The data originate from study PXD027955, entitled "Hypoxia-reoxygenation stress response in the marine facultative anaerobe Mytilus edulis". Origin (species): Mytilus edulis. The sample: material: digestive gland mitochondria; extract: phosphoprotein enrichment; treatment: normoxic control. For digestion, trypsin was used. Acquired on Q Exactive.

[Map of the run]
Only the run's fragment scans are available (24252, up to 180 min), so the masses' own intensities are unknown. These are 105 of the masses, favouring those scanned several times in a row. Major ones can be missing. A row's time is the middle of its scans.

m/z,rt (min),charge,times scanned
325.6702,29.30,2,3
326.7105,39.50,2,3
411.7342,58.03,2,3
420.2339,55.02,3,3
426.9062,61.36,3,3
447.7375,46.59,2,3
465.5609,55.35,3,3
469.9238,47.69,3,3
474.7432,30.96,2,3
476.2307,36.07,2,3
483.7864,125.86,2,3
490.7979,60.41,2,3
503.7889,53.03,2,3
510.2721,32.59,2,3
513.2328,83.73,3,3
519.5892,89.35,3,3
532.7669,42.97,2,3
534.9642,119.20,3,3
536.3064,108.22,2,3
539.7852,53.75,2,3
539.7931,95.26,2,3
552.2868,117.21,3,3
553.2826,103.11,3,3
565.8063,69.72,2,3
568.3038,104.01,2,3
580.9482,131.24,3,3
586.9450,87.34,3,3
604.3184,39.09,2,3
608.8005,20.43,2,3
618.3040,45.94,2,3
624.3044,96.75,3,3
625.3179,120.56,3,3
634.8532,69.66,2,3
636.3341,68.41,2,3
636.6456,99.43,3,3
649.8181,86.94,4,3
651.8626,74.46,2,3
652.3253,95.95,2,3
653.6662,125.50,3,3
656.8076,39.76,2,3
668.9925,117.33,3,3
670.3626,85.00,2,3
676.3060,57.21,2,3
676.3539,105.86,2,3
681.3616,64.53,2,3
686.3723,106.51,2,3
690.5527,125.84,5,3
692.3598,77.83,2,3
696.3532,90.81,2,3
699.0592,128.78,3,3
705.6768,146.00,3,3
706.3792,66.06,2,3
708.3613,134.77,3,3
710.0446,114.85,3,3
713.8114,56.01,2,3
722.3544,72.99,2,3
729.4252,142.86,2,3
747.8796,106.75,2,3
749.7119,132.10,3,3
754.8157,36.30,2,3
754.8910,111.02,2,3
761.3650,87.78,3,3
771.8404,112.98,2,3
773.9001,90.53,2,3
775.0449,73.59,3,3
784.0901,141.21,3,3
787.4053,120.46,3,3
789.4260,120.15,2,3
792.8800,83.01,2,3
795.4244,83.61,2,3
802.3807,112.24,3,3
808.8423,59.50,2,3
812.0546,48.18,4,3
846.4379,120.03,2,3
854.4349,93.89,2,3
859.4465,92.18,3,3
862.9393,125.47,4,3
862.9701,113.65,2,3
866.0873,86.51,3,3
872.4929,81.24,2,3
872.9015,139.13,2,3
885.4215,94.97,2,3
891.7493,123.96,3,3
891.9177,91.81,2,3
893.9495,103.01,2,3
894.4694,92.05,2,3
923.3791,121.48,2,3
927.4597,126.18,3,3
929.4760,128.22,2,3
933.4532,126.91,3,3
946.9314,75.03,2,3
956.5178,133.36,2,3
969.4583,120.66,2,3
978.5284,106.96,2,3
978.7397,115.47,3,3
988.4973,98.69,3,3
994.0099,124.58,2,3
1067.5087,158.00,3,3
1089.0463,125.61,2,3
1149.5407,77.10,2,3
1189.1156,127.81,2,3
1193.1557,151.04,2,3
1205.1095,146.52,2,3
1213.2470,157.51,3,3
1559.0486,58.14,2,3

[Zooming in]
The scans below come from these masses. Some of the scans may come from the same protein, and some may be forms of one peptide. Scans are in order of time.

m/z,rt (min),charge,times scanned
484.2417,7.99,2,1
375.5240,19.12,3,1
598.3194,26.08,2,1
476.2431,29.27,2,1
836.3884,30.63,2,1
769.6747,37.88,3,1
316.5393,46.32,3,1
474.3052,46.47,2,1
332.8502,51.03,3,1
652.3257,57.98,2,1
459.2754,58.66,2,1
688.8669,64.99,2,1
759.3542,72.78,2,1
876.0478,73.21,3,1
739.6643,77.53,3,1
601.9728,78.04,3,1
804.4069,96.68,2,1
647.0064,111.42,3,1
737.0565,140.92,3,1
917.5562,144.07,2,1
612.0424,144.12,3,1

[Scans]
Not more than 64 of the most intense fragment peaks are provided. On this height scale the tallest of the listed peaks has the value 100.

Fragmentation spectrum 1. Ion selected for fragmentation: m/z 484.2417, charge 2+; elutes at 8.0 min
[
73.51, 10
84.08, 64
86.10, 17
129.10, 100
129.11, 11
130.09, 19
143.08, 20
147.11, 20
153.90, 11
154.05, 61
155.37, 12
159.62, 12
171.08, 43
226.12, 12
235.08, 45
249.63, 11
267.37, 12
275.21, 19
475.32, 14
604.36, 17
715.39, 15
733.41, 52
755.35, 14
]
Call: SM(+15.99)EESLKK (prob. 99%)
Fragment assignments:
| m/z | ion |
|---|---|
| 84.08 | immonium K-NH3 |
| 86.10 | immonium L/I |
| 129.10 | y1-H2O |
| 130.09 | y1-NH3 |
| 147.11 | y1 |
| 171.08 | b2-CH4SO |
| 235.08 | b2 |
| 275.21 | y2 |
| 475.32 | y4 |
| 604.36 | y5 |
| 715.39 | y6-H2O |
| 733.41 | y6 |

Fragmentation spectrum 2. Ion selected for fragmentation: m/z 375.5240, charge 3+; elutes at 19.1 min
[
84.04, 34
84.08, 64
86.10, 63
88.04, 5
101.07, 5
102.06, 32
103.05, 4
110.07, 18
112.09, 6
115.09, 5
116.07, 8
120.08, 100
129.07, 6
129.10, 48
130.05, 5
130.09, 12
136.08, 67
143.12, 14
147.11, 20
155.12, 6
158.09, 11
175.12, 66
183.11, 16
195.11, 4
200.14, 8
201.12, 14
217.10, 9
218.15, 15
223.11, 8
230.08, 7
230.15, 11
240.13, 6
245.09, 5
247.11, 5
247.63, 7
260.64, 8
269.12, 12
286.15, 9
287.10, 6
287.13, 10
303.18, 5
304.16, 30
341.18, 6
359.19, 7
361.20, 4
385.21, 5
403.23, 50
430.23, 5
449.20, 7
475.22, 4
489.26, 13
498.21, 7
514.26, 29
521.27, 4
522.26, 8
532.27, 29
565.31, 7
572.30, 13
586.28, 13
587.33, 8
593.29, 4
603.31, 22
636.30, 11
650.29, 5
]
Call: TKEYAEVER (prob. 99%)
Fragment assignments:
| m/z | ion |
|---|---|
| 84.04 | immonium E-H2O |
| 84.08 | immonium K-NH3 |
| 102.06 | immonium E |
| 112.09 | immonium R-NH3 |
| 136.08 | immonium Y |
| 158.09 | y1-NH3 |
| 175.12 | y1 |
| 230.15 | b2 |
| 286.15 | y2-H2O |
| 287.13 | y2-NH3 |
| 304.16 | y2 |
| 341.18 | b3-H2O |
| 359.19 | b3 |
| 403.23 | y3 |
| 514.26 | y4-H2O |
| 522.26 | b4 |
| 532.27 | y4 |
| 586.28 | y5-NH3 |
| 593.29 | b5 |
| 603.31 | y5 |

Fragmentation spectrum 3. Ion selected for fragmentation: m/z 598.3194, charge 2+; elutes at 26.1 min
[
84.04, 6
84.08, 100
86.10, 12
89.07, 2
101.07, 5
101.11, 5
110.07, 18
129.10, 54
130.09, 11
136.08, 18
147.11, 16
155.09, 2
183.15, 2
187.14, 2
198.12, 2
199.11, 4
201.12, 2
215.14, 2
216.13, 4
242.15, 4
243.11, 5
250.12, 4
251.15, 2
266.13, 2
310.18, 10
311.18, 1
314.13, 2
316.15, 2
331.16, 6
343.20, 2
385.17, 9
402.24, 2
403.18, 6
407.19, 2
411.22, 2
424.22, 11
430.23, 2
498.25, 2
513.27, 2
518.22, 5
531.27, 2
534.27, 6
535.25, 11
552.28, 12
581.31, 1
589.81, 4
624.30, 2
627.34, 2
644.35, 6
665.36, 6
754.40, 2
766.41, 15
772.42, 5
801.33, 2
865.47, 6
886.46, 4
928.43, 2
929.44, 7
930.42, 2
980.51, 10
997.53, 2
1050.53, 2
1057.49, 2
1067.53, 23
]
Call: KSDVTIQNYK (prob. 99%)
Fragment assignments:
| m/z | ion |
|---|---|
| 84.04 | immonium Q-NH3 |
| 84.08 | immonium K-NH3 |
| 86.10 | immonium L/I |
| 101.07 | immonium Q |
| 101.11 | a1 |
| 129.10 | y1-H2O |
| 130.09 | y1-NH3 |
| 136.08 | immonium Y |
| 147.11 | y1 |
| 187.14 | int. TI-CO |
| 198.12 | b2-H2O |
| 199.11 | b2-NH3 |
| 201.12 | int. VT |
| 215.14 | int. TI |
| 216.13 | b2 |
| 242.15 | int. IQ |
| 243.11 | int. QN |
| 310.18 | y2 |
| 314.13 | b3-NH3 |
| 316.15 | int. DVT |
| 331.16 | b3 |
| 343.20 | int. TIQ |
| 402.24 | a4 |
| 403.18 | int. SDVT |
| 407.19 | y3-NH3 |
| 424.22 | y3 |
| 430.23 | b4 |
| 513.27 | b5-H2O |
| 531.27 | b5 |
| 534.27 | y9²⁺ |
| 535.25 | y4-NH3 |
| 552.28 | y4 |
| 644.35 | b6 |
| 665.36 | y5 |
| 754.40 | b7-H2O |
| 766.41 | y6 |
| 772.42 | b7 |
| 865.47 | y7 |
| 886.46 | b8 |
| 980.51 | y8 |
| 1067.53 | y9 |

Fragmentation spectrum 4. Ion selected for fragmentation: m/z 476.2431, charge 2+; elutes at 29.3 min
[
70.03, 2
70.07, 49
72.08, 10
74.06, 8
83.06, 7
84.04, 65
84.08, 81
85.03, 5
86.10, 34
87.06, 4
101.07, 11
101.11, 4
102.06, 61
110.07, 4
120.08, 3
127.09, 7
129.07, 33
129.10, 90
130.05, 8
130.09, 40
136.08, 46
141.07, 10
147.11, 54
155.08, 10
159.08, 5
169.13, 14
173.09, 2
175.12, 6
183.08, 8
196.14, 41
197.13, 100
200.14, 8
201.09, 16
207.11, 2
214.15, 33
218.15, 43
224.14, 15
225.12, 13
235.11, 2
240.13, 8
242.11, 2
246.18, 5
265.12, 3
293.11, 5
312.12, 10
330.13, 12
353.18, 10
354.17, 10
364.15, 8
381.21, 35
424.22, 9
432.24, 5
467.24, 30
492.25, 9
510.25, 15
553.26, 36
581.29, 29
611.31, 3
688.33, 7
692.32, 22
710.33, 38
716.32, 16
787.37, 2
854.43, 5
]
Call: QLEAESFK (prob. 99%)
Fragment assignments:
| m/z | ion |
|---|---|
| 84.04 | immonium E-H2O |
| 84.08 | immonium K-NH3 |
| 86.10 | immonium L/I |
| 101.07 | a1 |
| 101.11 | immonium K |
| 102.06 | immonium E |
| 120.08 | immonium F |
| 129.10 | y1-H2O |
| 130.09 | y1-NH3 |
| 147.11 | y1 |
| 214.15 | a2 |
| 224.14 | b2-H2O |
| 225.12 | b2-NH3 |
| 312.12 | int. EAE-H2O |
| 330.13 | int. EAE |
| 353.18 | b3-H2O |
| 354.17 | b3-NH3 |
| 364.15 | int. ESF |
| 381.21 | y3 |
| 424.22 | b4-H2O |
| 467.24 | p-H2O²⁺ |
| 492.25 | y4-H2O |
| 510.25 | y4 |
| 553.26 | b5-H2O |
| 581.29 | y5 |
| 692.32 | y6-H2O |
| 710.33 | y6 |
| 787.37 | b7-H2O |

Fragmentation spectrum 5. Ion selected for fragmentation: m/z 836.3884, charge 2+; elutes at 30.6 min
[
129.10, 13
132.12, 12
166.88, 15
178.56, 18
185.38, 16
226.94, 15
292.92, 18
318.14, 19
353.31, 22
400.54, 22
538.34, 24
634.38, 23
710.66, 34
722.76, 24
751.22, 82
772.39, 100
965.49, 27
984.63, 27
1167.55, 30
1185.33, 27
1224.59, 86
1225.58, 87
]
Call: unknown

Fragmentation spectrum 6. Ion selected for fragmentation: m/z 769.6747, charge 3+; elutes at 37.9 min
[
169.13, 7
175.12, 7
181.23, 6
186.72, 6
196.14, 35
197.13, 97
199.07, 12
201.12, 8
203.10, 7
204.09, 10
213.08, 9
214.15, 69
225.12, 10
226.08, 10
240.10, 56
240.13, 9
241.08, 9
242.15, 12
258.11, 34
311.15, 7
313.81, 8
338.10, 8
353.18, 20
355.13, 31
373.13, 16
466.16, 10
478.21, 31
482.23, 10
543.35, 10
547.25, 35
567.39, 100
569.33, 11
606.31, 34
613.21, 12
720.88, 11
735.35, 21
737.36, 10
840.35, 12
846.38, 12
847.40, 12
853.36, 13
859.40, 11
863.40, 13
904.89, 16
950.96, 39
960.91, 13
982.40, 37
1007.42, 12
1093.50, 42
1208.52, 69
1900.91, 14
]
Call: none found

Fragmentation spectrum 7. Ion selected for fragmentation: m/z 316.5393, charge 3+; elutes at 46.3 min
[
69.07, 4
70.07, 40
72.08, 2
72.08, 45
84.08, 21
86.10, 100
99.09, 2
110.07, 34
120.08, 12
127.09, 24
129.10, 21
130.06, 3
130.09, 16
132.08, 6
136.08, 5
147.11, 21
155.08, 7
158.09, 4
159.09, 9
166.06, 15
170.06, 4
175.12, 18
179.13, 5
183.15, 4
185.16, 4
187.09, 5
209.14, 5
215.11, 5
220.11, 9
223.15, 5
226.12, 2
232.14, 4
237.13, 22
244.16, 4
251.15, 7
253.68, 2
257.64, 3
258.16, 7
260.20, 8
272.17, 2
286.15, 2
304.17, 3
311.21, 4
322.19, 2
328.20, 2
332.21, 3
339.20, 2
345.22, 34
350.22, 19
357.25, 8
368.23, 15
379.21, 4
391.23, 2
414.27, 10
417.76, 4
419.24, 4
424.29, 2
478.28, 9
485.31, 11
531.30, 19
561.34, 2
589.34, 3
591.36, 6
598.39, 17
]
Call: LVHLAGPLK (prob. 99%)
Fragment assignments:
| m/z | ion |
|---|---|
| 70.07 | immonium P |
| 72.08 | immonium V |
| 84.08 | immonium K-NH3 |
| 86.10 | immonium L/I |
| 110.07 | immonium H |
| 127.09 | int. GP-CO |
| 129.10 | y1-H2O |
| 130.09 | y1-NH3 |
| 147.11 | y1 |
| 155.08 | int. GP |
| 179.13 | y3²⁺ |
| 185.16 | a2 |
| 209.14 | int. VH-CO |
| 223.15 | int. HL-CO |
| 226.12 | int. AGP |
| 237.13 | int. VH |
| 251.15 | int. HL |
| 260.20 | y2 |
| 322.19 | int. HLA |
| 332.21 | b3-H2O |
| 339.20 | int. LAGP |
| 350.22 | b3 |
| 357.25 | y3 |
| 368.23 | y7²⁺ |
| 379.21 | int. HLAG |
| 414.27 | y4 |
| 417.76 | y8²⁺ |
| 485.31 | y5 |
| 591.36 | b6 |
| 598.39 | y6 |

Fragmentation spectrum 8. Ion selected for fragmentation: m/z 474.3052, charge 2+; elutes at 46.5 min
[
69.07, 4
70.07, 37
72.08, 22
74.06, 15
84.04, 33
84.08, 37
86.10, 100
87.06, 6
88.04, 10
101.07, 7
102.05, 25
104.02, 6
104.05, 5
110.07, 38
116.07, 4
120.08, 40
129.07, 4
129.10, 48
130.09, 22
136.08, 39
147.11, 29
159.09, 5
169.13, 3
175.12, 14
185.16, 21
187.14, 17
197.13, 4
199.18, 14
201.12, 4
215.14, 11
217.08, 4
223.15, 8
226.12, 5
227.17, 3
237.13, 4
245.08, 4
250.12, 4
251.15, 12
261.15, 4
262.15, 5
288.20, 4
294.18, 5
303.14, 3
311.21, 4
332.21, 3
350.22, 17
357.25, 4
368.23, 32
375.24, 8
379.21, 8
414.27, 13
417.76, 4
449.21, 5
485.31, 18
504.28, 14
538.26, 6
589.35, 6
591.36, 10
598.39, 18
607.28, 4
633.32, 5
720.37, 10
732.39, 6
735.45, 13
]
The same neutral mass as scan 7, in a different charge state and at about the same time. The peaks in common include scan 7's b6, y1, y3, y4, y5, y6, y7²⁺ and y8²⁺.
Call: LVHLAGPLK (prob. 99%)
Fragment assignments:
| m/z | ion |
|---|---|
| 70.07 | immonium P |
| 72.08 | immonium V |
| 84.08 | immonium K-NH3 |
| 86.10 | immonium L/I |
| 101.07 | int. AG-CO |
| 110.07 | immonium H |
| 129.07 | int. AG |
| 129.10 | y1-H2O |
| 130.09 | y1-NH3 |
| 147.11 | y1 |
| 185.16 | a2 |
| 223.15 | int. HL-CO |
| 226.12 | int. AGP |
| 237.13 | int. VH |
| 251.15 | int. HL |
| 332.21 | b3-H2O |
| 350.22 | b3 |
| 357.25 | y3 |
| 368.23 | y7²⁺ |
| 379.21 | int. HLAG |
| 414.27 | y4 |
| 417.76 | y8²⁺ |
| 485.31 | y5 |
| 591.36 | b6 |
| 598.39 | y6 |
| 735.45 | y7 |

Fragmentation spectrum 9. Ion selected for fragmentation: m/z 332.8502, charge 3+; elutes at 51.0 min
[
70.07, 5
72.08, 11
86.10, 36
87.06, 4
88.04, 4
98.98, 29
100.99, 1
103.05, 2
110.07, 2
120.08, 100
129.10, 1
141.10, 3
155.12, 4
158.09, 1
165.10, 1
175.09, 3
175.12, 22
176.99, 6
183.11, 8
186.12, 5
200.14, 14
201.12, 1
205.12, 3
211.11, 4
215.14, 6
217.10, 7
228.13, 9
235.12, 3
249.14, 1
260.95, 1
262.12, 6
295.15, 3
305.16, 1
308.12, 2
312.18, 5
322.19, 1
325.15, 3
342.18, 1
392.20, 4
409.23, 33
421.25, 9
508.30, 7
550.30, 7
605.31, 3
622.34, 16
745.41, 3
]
Call: FNINVPHR (prob. 99%)
Fragment assignments:
| m/z | ion |
|---|---|
| 70.07 | immonium P |
| 72.08 | immonium V |
| 86.10 | immonium L/I |
| 87.06 | immonium N |
| 110.07 | immonium H |
| 120.08 | immonium F |
| 158.09 | y1-NH3 |
| 175.12 | y1 |
| 200.14 | int. NI-CO |
| 205.12 | y3²⁺ |
| 228.13 | int. NI |
| 235.12 | int. PH |
| 262.12 | b2 |
| 295.15 | y2-NH3 |
| 312.18 | y2 |
| 342.18 | int. NIN |
| 392.20 | y3-NH3 |
| 409.23 | y3 |
| 508.30 | y4 |
| 605.31 | y5-NH3 |
| 622.34 | y5 |

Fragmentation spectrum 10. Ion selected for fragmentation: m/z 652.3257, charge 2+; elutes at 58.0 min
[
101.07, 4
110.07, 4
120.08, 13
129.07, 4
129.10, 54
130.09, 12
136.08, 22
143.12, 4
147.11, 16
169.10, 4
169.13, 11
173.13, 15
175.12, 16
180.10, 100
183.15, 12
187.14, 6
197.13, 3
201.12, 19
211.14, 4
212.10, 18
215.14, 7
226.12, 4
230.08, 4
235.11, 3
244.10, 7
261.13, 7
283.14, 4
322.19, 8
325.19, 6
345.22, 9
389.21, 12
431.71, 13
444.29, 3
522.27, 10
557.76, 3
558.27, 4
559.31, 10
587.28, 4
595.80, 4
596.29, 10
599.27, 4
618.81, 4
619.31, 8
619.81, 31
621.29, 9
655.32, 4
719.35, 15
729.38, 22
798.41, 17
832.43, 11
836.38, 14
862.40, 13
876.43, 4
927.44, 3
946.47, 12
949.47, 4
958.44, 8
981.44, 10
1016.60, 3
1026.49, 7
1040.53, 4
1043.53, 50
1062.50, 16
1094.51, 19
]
Call: LM(+15.99)PNLC(+57.02)GINQK (prob. 99%)
Fragment assignments:
| m/z | ion |
|---|---|
| 101.07 | immonium Q |
| 129.10 | y1-H2O |
| 130.09 | y1-NH3 |
| 147.11 | y1 |
| 197.13 | b2-CH4SO |
| 261.13 | b2 |
| 325.19 | int. PNL |
| 389.21 | y3 |
| 522.27 | y9²⁺ |
| 559.31 | y5 |
| 655.32 | int. PNLC(+57.02)GI |
| 719.35 | y6 |
| 832.43 | y7 |
| 946.47 | y8 |
| 1043.53 | y9 |

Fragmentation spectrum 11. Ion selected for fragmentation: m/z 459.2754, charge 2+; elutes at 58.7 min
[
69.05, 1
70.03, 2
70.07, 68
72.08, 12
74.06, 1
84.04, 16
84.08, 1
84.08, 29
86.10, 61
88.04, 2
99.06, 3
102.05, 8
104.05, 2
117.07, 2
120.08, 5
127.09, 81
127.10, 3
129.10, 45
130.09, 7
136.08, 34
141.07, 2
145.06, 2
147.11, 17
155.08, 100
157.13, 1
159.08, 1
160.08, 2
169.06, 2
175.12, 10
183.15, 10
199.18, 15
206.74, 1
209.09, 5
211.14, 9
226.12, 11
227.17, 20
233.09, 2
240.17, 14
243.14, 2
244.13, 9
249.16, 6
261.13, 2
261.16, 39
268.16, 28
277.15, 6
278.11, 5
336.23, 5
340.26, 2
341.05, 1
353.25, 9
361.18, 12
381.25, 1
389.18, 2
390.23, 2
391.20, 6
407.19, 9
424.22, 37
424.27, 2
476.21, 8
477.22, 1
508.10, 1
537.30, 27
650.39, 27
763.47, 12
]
Call: GPLIIYNK (prob. 99%)
Fragment assignments:
| m/z | ion |
|---|---|
| 70.07 | immonium P |
| 84.08 | immonium K-NH3 |
| 86.10 | immonium L/I |
| 127.09 | a2 |
| 129.10 | y1-H2O |
| 130.09 | y1-NH3 |
| 136.08 | immonium Y |
| 147.11 | y1 |
| 155.08 | b2 |
| 183.15 | int. PL-CO |
| 199.18 | int. LI-CO |
| 211.14 | int. PL |
| 227.17 | int. LI |
| 240.17 | a3 |
| 243.14 | y2-H2O |
| 244.13 | y2-NH3 |
| 249.16 | int. IY-CO |
| 261.16 | y2 |
| 268.16 | b3 |
| 277.15 | int. IY |
| 278.11 | int. YN |
| 340.26 | int. LII |
| 353.25 | a4 |
| 381.25 | b4 |
| 391.20 | int. IYN |
| 407.19 | y3-NH3 |
| 424.22 | y3 |
| 537.30 | y4 |
| 650.39 | y5 |
| 763.47 | y6 |

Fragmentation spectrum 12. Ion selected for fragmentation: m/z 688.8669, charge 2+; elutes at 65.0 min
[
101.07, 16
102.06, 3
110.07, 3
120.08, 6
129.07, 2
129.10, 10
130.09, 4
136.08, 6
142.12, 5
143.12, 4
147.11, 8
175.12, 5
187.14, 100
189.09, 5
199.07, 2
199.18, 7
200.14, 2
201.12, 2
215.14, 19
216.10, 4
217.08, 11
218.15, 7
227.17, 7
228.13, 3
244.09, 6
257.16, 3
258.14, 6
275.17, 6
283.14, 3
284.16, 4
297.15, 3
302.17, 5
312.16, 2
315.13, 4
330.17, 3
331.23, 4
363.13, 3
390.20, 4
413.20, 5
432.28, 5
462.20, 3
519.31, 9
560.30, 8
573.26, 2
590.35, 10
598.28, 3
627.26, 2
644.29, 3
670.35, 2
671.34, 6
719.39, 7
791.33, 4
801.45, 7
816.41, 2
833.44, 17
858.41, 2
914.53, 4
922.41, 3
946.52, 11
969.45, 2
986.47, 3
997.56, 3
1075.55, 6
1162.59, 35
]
Call: TISELNEASTIAK (prob. 99%)
Fragment assignments:
| m/z | ion |
|---|---|
| 102.06 | immonium E |
| 129.10 | y1-H2O |
| 130.09 | y1-NH3 |
| 147.11 | y1 |
| 187.14 | a2 |
| 189.09 | int. ST |
| 199.07 | int. SE-H2O |
| 200.14 | y2-H2O |
| 201.12 | y2-NH3 |
| 215.14 | b2 |
| 216.10 | int. NE-CO |
| 217.08 | int. SE |
| 218.15 | y2 |
| 228.13 | int. LN |
| 244.09 | int. NE |
| 284.16 | b3-H2O |
| 302.17 | b3 |
| 312.16 | int. ISE-H2O |
| 315.13 | int. NEA |
| 330.17 | int. ISE |
| 331.23 | y3 |
| 413.20 | b4-H2O |
| 432.28 | y4 |
| 519.31 | y5 |
| 590.35 | y6 |
| 719.39 | y7 |
| 816.41 | y8-NH3 |
| 833.44 | y8 |
| 946.52 | y9 |
| 1075.55 | y10 |
| 1162.59 | y11 |

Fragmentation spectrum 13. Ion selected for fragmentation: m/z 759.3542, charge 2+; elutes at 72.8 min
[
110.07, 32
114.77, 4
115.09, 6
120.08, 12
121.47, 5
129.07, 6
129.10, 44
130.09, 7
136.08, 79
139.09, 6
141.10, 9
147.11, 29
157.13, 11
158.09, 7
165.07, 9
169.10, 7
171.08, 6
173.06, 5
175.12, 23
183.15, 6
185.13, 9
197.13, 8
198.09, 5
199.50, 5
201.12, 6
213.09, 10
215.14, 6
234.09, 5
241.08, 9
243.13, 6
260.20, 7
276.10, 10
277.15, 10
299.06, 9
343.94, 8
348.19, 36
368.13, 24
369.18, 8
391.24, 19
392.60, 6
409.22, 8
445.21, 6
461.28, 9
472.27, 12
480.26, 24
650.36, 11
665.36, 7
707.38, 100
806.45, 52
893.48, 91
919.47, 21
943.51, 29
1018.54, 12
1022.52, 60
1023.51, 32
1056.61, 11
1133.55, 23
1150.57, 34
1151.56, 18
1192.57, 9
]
Call: YGM(+15.99)QESVGGIASFR (prob. 99%)
Fragment assignments:
| m/z | ion |
|---|---|
| 120.08 | immonium F |
| 136.08 | immonium Y |
| 157.13 | int. IA-CO |
| 158.09 | y1-NH3 |
| 175.12 | y1 |
| 185.13 | int. IA |
| 276.10 | int. M(+15.99)Q |
| 368.13 | b3 |
| 409.22 | y3 |
| 480.26 | y4 |
| 650.36 | y6 |
| 707.38 | y7 |
| 806.45 | y8 |
| 893.48 | y9 |
| 1022.52 | y10 |
| 1133.55 | y11-NH3 |
| 1150.57 | y11 |

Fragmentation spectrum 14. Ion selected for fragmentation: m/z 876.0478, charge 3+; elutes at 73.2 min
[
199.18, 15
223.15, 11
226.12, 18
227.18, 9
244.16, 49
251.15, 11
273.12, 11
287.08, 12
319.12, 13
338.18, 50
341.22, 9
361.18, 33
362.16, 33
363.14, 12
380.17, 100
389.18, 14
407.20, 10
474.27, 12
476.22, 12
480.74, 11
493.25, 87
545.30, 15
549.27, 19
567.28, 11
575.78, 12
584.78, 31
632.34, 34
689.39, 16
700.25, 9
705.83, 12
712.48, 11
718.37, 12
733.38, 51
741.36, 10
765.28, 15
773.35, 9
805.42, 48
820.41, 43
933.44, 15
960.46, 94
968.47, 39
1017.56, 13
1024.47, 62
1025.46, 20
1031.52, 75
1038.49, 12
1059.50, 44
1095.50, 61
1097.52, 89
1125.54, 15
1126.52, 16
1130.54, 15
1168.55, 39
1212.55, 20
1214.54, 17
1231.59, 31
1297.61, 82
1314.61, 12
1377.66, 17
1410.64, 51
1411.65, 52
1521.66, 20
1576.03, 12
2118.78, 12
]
Call: NQHIPQYC(+57.02)GSC(+57.02)WAM(+15.99)GSTSALADR (prob. 99%)
Fragment assignments:
| m/z | ion |
|---|---|
| 273.12 | y2-NH3 |
| 361.18 | y3 |
| 362.16 | b3-H2O |
| 363.14 | b3-NH3 |
| 380.17 | b3 |
| 389.18 | int. PQY |
| 474.27 | y4 |
| 476.22 | b4-NH3 |
| 493.25 | b4 |
| 545.30 | y5 |
| 632.34 | y6 |
| 718.37 | b6 |
| 733.38 | y7 |
| 820.41 | y8 |
| 1024.47 | y10 |
| 1031.52 | y11-CH4SO |
| 1095.50 | y11 |

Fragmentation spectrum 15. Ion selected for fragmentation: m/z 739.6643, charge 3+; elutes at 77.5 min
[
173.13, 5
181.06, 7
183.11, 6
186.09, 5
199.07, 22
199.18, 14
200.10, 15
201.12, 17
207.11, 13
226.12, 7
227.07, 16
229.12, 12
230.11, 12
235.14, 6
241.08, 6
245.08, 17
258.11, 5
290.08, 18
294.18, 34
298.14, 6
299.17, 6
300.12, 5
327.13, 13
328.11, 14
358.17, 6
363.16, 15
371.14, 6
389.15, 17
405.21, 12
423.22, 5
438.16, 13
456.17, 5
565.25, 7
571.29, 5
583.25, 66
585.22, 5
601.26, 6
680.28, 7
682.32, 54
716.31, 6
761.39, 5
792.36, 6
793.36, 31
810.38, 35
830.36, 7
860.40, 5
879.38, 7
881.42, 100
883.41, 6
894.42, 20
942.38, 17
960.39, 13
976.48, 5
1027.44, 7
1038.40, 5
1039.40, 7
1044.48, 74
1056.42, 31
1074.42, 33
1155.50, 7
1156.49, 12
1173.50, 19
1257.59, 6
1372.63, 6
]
Call: EDTQENKDNVYAQVC(+57.02)EFK (prob. 99%)
Fragment assignments:
| m/z | ion |
|---|---|
| 200.10 | int. AQ |
| 227.07 | b2-H2O |
| 230.11 | int. TQ |
| 245.08 | b2 |
| 258.11 | int. QE |
| 290.08 | int. C(+57.02)E |
| 294.18 | y2 |
| 299.17 | int. AQV |
| 328.11 | b3-H2O |
| 363.16 | int. YAQ |
| 371.14 | int. VC(+57.02)E-H2O |
| 389.15 | int. VC(+57.02)E |
| 405.21 | y3-H2O |
| 423.22 | y3 |
| 456.17 | b4-H2O |
| 565.25 | y4-H2O |
| 583.25 | y4 |
| 682.32 | y5 |
| 792.36 | y6-H2O |
| 793.36 | y6-NH3 |
| 810.38 | y6 |
| 881.42 | y7 |
| 942.38 | b8-H2O |
| 960.39 | b8 |
| 1044.48 | y8 |
| 1056.42 | b9-H2O |
| 1074.42 | b9 |
| 1173.50 | b10 |
| 1257.59 | y10 |
| 1372.63 | y11 |

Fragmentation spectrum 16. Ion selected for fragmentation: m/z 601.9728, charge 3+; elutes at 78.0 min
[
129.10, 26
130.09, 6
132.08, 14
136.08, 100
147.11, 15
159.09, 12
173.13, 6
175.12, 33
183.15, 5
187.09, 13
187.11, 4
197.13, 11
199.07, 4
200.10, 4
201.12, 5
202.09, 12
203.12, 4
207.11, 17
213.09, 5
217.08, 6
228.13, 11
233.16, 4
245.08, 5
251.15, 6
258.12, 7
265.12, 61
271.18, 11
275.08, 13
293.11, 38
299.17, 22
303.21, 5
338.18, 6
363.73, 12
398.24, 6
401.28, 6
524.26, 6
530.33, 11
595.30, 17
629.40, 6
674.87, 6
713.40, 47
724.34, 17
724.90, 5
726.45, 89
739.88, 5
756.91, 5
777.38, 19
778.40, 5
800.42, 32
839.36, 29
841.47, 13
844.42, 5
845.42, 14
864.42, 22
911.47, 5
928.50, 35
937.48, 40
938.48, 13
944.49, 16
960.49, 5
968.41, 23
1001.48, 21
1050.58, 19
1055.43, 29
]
Call: YEVGAAVLHSPLTSGM(+15.99)R (prob. 90%)
Fragment assignments:
| m/z | ion |
|---|---|
| 136.08 | immonium Y |
| 175.12 | y1 |
| 200.10 | int. GAA |
| 228.13 | int. VGA |
| 265.12 | a2 |
| 293.11 | b2 |
| 299.17 | int. VGAA |
| 338.18 | int. LHS |
| 800.42 | y8-CH4SO |
| 864.42 | y8 |
| 937.48 | y9-CH4SO |
| 1001.48 | y9 |

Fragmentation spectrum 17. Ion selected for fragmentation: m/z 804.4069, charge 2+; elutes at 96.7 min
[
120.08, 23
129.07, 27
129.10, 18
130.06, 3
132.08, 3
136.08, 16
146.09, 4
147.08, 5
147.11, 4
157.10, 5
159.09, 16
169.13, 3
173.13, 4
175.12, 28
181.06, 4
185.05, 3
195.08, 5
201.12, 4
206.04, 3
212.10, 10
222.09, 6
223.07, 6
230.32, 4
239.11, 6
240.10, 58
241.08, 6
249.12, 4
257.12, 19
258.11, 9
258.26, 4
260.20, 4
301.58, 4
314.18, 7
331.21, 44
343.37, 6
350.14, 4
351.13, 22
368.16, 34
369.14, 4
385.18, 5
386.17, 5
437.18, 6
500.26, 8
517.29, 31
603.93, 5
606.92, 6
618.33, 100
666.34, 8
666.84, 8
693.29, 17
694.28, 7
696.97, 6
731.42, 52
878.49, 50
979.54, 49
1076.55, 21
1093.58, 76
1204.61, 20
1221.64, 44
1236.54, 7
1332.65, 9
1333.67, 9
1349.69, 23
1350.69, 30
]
Call: EQQQNTFITWGVR picked at isotope +1 (prob. 99%)
Fragment assignments:
| m/z | ion |
|---|---|
| 120.08 | immonium F |
| 129.10 | int. GV-CO |
| 157.10 | int. GV |
| 159.09 | immonium W |
| 175.12 | y1 |
| 240.10 | b2-H2O |
| 241.08 | b2-NH3 |
| 249.12 | int. TF |
| 257.12 | int. QQ |
| 258.11 | b2 |
| 314.18 | y3-NH3 |
| 331.21 | y3 |
| 368.16 | b3-H2O |
| 369.14 | b3-NH3 |
| 385.18 | int. QQQ |
| 386.17 | b3 |
| 500.26 | y4-NH3 |
| 517.29 | y4 |
| 618.33 | y5 |
| 666.34 | y11-H2O²⁺ |
| 666.84 | y11-H2O²⁺ M+1 |
| 731.42 | y6 |
| 878.49 | y7 |
| 979.54 | y8 |
| 1076.55 | y9-NH3 |
| 1093.58 | y9 |
| 1204.61 | y10-NH3 |
| 1221.64 | y10 |
| 1349.69 | y11 |
| 1350.69 | y11 M+1 |

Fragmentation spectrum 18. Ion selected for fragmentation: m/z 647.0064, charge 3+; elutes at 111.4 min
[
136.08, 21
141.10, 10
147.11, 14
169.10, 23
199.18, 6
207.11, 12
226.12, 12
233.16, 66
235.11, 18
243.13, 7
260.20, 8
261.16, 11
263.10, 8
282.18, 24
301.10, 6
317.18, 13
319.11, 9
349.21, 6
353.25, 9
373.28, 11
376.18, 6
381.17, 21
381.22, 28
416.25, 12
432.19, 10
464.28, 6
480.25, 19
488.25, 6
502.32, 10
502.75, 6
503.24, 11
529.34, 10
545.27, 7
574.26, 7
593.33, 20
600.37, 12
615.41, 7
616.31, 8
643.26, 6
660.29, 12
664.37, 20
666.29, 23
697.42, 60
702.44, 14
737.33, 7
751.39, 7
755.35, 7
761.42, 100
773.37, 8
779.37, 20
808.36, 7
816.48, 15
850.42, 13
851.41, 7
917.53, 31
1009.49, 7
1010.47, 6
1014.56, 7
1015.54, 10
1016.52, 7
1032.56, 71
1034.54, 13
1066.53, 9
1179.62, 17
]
Call: YAIC(+57.02)SAIAATGVPALVM(+15.99)SK (prob. 99%)
Fragment assignments:
| m/z | ion |
|---|---|
| 136.08 | immonium Y |
| 147.11 | y1 |
| 207.11 | a2 |
| 235.11 | b2 |
| 282.18 | int. PAL |
| 301.10 | int. C(+57.02)SA-H2O |
| 317.18 | y3-CH4SO |
| 319.11 | int. C(+57.02)SA |
| 349.21 | y7-CH4SO²⁺ |
| 381.22 | y7²⁺ |
| 416.25 | y4-CH4SO |
| 432.19 | int. AIC(+57.02)S |
| 480.25 | y4 |
| 593.33 | y5 |
| 600.37 | y6-CH4SO |
| 664.37 | y6 |
| 666.29 | b6 |
| 697.42 | y7-CH4SO |
| 761.42 | y7 |
| 779.37 | b7 |
| 850.42 | b8 |
Further peaks fit a co-eluting peptide: LFDTNSLELIK (2+), giving y2 260.20, b2 261.16, y3 373.28, b3 376.18, y4 502.32, y5 615.41, y6 702.44, y7 816.48, y8 917.53, y9 1032.56, y10 1179.62

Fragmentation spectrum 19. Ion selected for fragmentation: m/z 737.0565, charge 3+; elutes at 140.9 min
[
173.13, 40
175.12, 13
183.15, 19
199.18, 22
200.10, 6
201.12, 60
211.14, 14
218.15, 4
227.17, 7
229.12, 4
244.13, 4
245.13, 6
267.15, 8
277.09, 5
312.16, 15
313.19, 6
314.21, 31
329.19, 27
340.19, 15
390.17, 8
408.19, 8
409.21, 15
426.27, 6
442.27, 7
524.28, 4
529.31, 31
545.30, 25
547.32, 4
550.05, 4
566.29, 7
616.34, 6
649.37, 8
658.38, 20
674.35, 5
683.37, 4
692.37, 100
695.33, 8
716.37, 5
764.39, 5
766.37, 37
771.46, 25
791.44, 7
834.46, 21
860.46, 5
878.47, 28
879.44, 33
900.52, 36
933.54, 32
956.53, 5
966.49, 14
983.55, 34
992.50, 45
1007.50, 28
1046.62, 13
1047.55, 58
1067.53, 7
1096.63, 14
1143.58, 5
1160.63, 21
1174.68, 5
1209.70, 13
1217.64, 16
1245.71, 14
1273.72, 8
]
Call: DLDKPFYLPIESVYSIPGR (prob. 99%)
Fragment assignments:
| m/z | ion |
|---|---|
| 175.12 | y1 |
| 183.15 | int. LP-CO |
| 201.12 | a2 |
| 211.14 | int. LP |
| 229.12 | b2 |
| 244.13 | int. DK |
| 245.13 | int. PF |
| 312.16 | y3-NH3 |
| 329.19 | y3 |
| 340.19 | int. PIE |
| 408.19 | int. PFY |
| 442.27 | y4 |
| 529.31 | y5 |
| 674.35 | y6-H2O |
| 692.37 | y6 |
| 716.37 | b6 |
| 791.44 | y7 |
| 860.46 | y8-H2O |
| 878.47 | y8 |
| 879.44 | b7 |
| 992.50 | b8 |
| 1007.50 | y9 |
| 1047.55 | y18²⁺ |
| 1217.64 | y11 |
Further peaks fit a co-eluting peptide: TVLIM(+15.99)ELINNVAK (2+), giving y2 218.15, b3 314.21, y5 545.30, y6 658.38, y8 900.52, y10 1160.63, y11 1273.72

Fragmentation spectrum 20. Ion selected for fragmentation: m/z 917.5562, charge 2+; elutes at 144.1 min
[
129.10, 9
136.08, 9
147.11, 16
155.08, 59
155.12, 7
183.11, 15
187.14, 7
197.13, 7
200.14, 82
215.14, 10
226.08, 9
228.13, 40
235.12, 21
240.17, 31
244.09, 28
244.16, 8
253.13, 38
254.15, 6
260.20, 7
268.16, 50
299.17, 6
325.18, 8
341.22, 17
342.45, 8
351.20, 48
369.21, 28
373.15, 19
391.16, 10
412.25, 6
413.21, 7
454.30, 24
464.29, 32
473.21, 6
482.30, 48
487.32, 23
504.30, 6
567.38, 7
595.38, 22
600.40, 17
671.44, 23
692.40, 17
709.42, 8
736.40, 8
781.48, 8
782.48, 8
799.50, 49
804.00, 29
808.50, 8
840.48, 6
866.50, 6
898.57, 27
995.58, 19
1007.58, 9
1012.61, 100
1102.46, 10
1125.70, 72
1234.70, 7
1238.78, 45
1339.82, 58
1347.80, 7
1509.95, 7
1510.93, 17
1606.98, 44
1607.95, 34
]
Call: NIPGITLINVQALNLLK (prob. 90%)
Fragment assignments:
| m/z | ion |
|---|---|
| 129.10 | y1-H2O |
| 147.11 | y1 |
| 155.08 | int. PG |
| 187.14 | int. IT-CO |
| 197.13 | int. IT-H2O |
| 200.14 | a2 |
| 215.14 | int. IT |
| 228.13 | b2 |
| 260.20 | y2 |
| 268.16 | int. IPG |
| 299.17 | int. VQA |
| 325.18 | b3 |
| 341.22 | int. LIN |
| 369.21 | int. PGIT |
| 412.25 | int. VQAL |
| 413.21 | int. NVQA |
| 454.30 | int. LNLL |
| 482.30 | int. PGITL |
| 487.32 | y4 |
| 595.38 | int. PGITLI |
| 600.40 | y5 |
| 671.44 | y6 |
| 692.40 | b7-NH3 |
| 709.42 | b7 |
| 782.48 | y7-NH3 |
| 799.50 | y7 |
| 804.00 | y15²⁺ |
| 898.57 | y8 |
| 995.58 | y9-NH3 |
| 1012.61 | y9 |
| 1125.70 | y10 |
| 1234.70 | b12 |
| 1238.78 | y11 |
| 1339.82 | y12 |
| 1347.80 | b13 |
| 1509.95 | y14 |
| 1606.98 | y15 |

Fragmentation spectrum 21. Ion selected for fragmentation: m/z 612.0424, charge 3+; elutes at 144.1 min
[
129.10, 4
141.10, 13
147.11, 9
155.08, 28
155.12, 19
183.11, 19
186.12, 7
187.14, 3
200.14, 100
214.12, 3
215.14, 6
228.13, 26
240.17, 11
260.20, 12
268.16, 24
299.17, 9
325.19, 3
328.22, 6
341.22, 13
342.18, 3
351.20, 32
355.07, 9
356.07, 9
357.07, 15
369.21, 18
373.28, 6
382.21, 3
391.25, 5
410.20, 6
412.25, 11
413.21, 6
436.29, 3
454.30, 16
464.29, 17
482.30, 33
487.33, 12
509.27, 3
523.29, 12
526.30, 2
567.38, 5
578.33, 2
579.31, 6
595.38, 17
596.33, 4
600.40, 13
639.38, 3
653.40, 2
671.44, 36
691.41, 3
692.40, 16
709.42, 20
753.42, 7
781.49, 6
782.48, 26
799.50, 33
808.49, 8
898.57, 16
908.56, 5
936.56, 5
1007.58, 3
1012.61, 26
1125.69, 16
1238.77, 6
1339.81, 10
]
The same neutral mass as scan 20, at another charge and at about the same time. Recurring here: that scan's y5, y6, y7, y8, y9, y10, y11 and y12.
Call: NIPGITLINVQALNLLK (prob. 99%)
Fragment assignments:
| m/z | ion |
|---|---|
| 129.10 | y1-H2O |
| 147.11 | y1 |
| 155.08 | int. PG |
| 186.12 | int. NV-CO |
| 187.14 | y3²⁺ |
| 200.14 | a2 |
| 214.12 | int. NV |
| 215.14 | int. IT |
| 228.13 | b2 |
| 260.20 | y2 |
| 268.16 | int. IPG |
| 299.17 | int. VQA |
| 325.19 | b3 |
| 328.22 | int. ITL |
| 341.22 | int. LIN |
| 342.18 | int. NVQ |
| 369.21 | int. PGIT |
| 373.28 | y3 |
| 382.21 | b4 |
| 412.25 | int. VQAL |
| 413.21 | int. NVQA |
| 454.30 | int. LNLL |
| 482.30 | int. PGITL |
| 487.33 | y4 |
| 578.33 | b6-H2O |
| 579.31 | b6-NH3 |
| 595.38 | int. PGITLI |
| 596.33 | b6 |
| 600.40 | y5 |
| 671.44 | y6 |
| 691.41 | b7-H2O |
| 692.40 | b7-NH3 |
| 709.42 | b7 |
| 782.48 | y7-NH3 |
| 799.50 | y7 |
| 898.57 | y8 |
| 908.56 | a9 |
| 936.56 | b9 |
| 1012.61 | y9 |
| 1125.69 | y10 |
| 1238.77 | y11 |
| 1339.81 | y12 |

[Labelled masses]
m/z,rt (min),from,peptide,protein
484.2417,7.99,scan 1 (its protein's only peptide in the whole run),SM(+15.99)EESLKK,CD151 (A0A8S3Q701) (rests on one peptide)
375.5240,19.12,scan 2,TKEYAEVER,ABC-type glutathione-S-conjugate transporter (A0A8S3PYI9)
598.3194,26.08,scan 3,KSDVTIQNYK,"NADH dehydrogenase [ubiquinone] 1 alpha subcomplex subunit 9, mitochondrial (A0A8S3R5Y8)"
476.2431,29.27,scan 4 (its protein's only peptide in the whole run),QLEAESFK,Uncharacterized protein (A0A8S3QZW3) (rests on one peptide)
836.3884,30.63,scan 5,unknown,-
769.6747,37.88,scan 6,unknown,-
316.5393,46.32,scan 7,LVHLAGPLK,Transmembrane protein 43 (A0A8S3QMJ4)
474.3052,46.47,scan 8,LVHLAGPLK,Transmembrane protein 43 (A0A8S3QMJ4)
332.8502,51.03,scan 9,FNINVPHR,Protein kinase C (A0A8S3SD67)
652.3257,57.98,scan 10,LM(+15.99)PNLC(+57.02)GINQK,Protein kinase C (A0A8S3SD67)
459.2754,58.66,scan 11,GPLIIYNK,RP-L4e (A0A8S3T394)
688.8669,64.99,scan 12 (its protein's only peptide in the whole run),TISELNEASTIAK,Uncharacterized protein (A0A8S3RE56) (rests on one peptide)
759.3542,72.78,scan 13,YGM(+15.99)QESVGGIASFR,KY-like immunoglobulin-like domain-containing protein (A0A8S3PSQ7)
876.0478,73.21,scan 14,NQHIPQYC(+57.02)GSC(+57.02)WAM(+15.99)GSTSALADR,cathepsin X (A0A8S3R1M6)
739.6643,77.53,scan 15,EDTQENKDNVYAQVC(+57.02)EFK,KY-like immunoglobulin-like domain-containing protein (A0A8S3PSQ7)
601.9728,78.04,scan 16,YEVGAAVLHSPLTSGM(+15.99)R,Protein ABHD13 (A0A8S3U7F4)
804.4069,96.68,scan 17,EQQQNTFITWGVR picked at isotope +1,Transmembrane protein 43 (A0A8S3QMJ4)
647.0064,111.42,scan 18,YAIC(+57.02)SAIAATGVPALVM(+15.99)SK,RP-L4e (A0A8S3T394)
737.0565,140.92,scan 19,DLDKPFYLPIESVYSIPGR,"Elongation factor Tu, mitochondrial (A0A8S3QDV1)"
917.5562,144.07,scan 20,NIPGITLINVQALNLLK,RP-L4e (A0A8S3T394)
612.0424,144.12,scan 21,NIPGITLINVQALNLLK,RP-L4e (A0A8S3T394)

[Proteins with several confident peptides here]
- Scans 7, 8 and 17: 2 peptides of Transmembrane protein 43 (MEDL_10933, A0A8S3QMJ4). These scans cover residues 94-102 and 288-300 of its 391 residues.
- Scans 9 and 10: 2 peptides of Protein kinase C (MEDL_32027, A0A8S3SD67). These scans cover residues 229-236 and 279-289 of its 713 residues.
- Scans 11, 18, 20 and 21: 3 peptides of RP-L4e (MEDL_41054, A0A8S3T394). These scans cover residues 131-149, 215-222 and 232-248 of its 394 residues.
- Scans 13 and 15: 2 peptides of KY-like immunoglobulin-like domain-containing protein (MEDL_2362, A0A8S3PSQ7). These scans cover residues 8-21 and 38-55 of its 408 residues.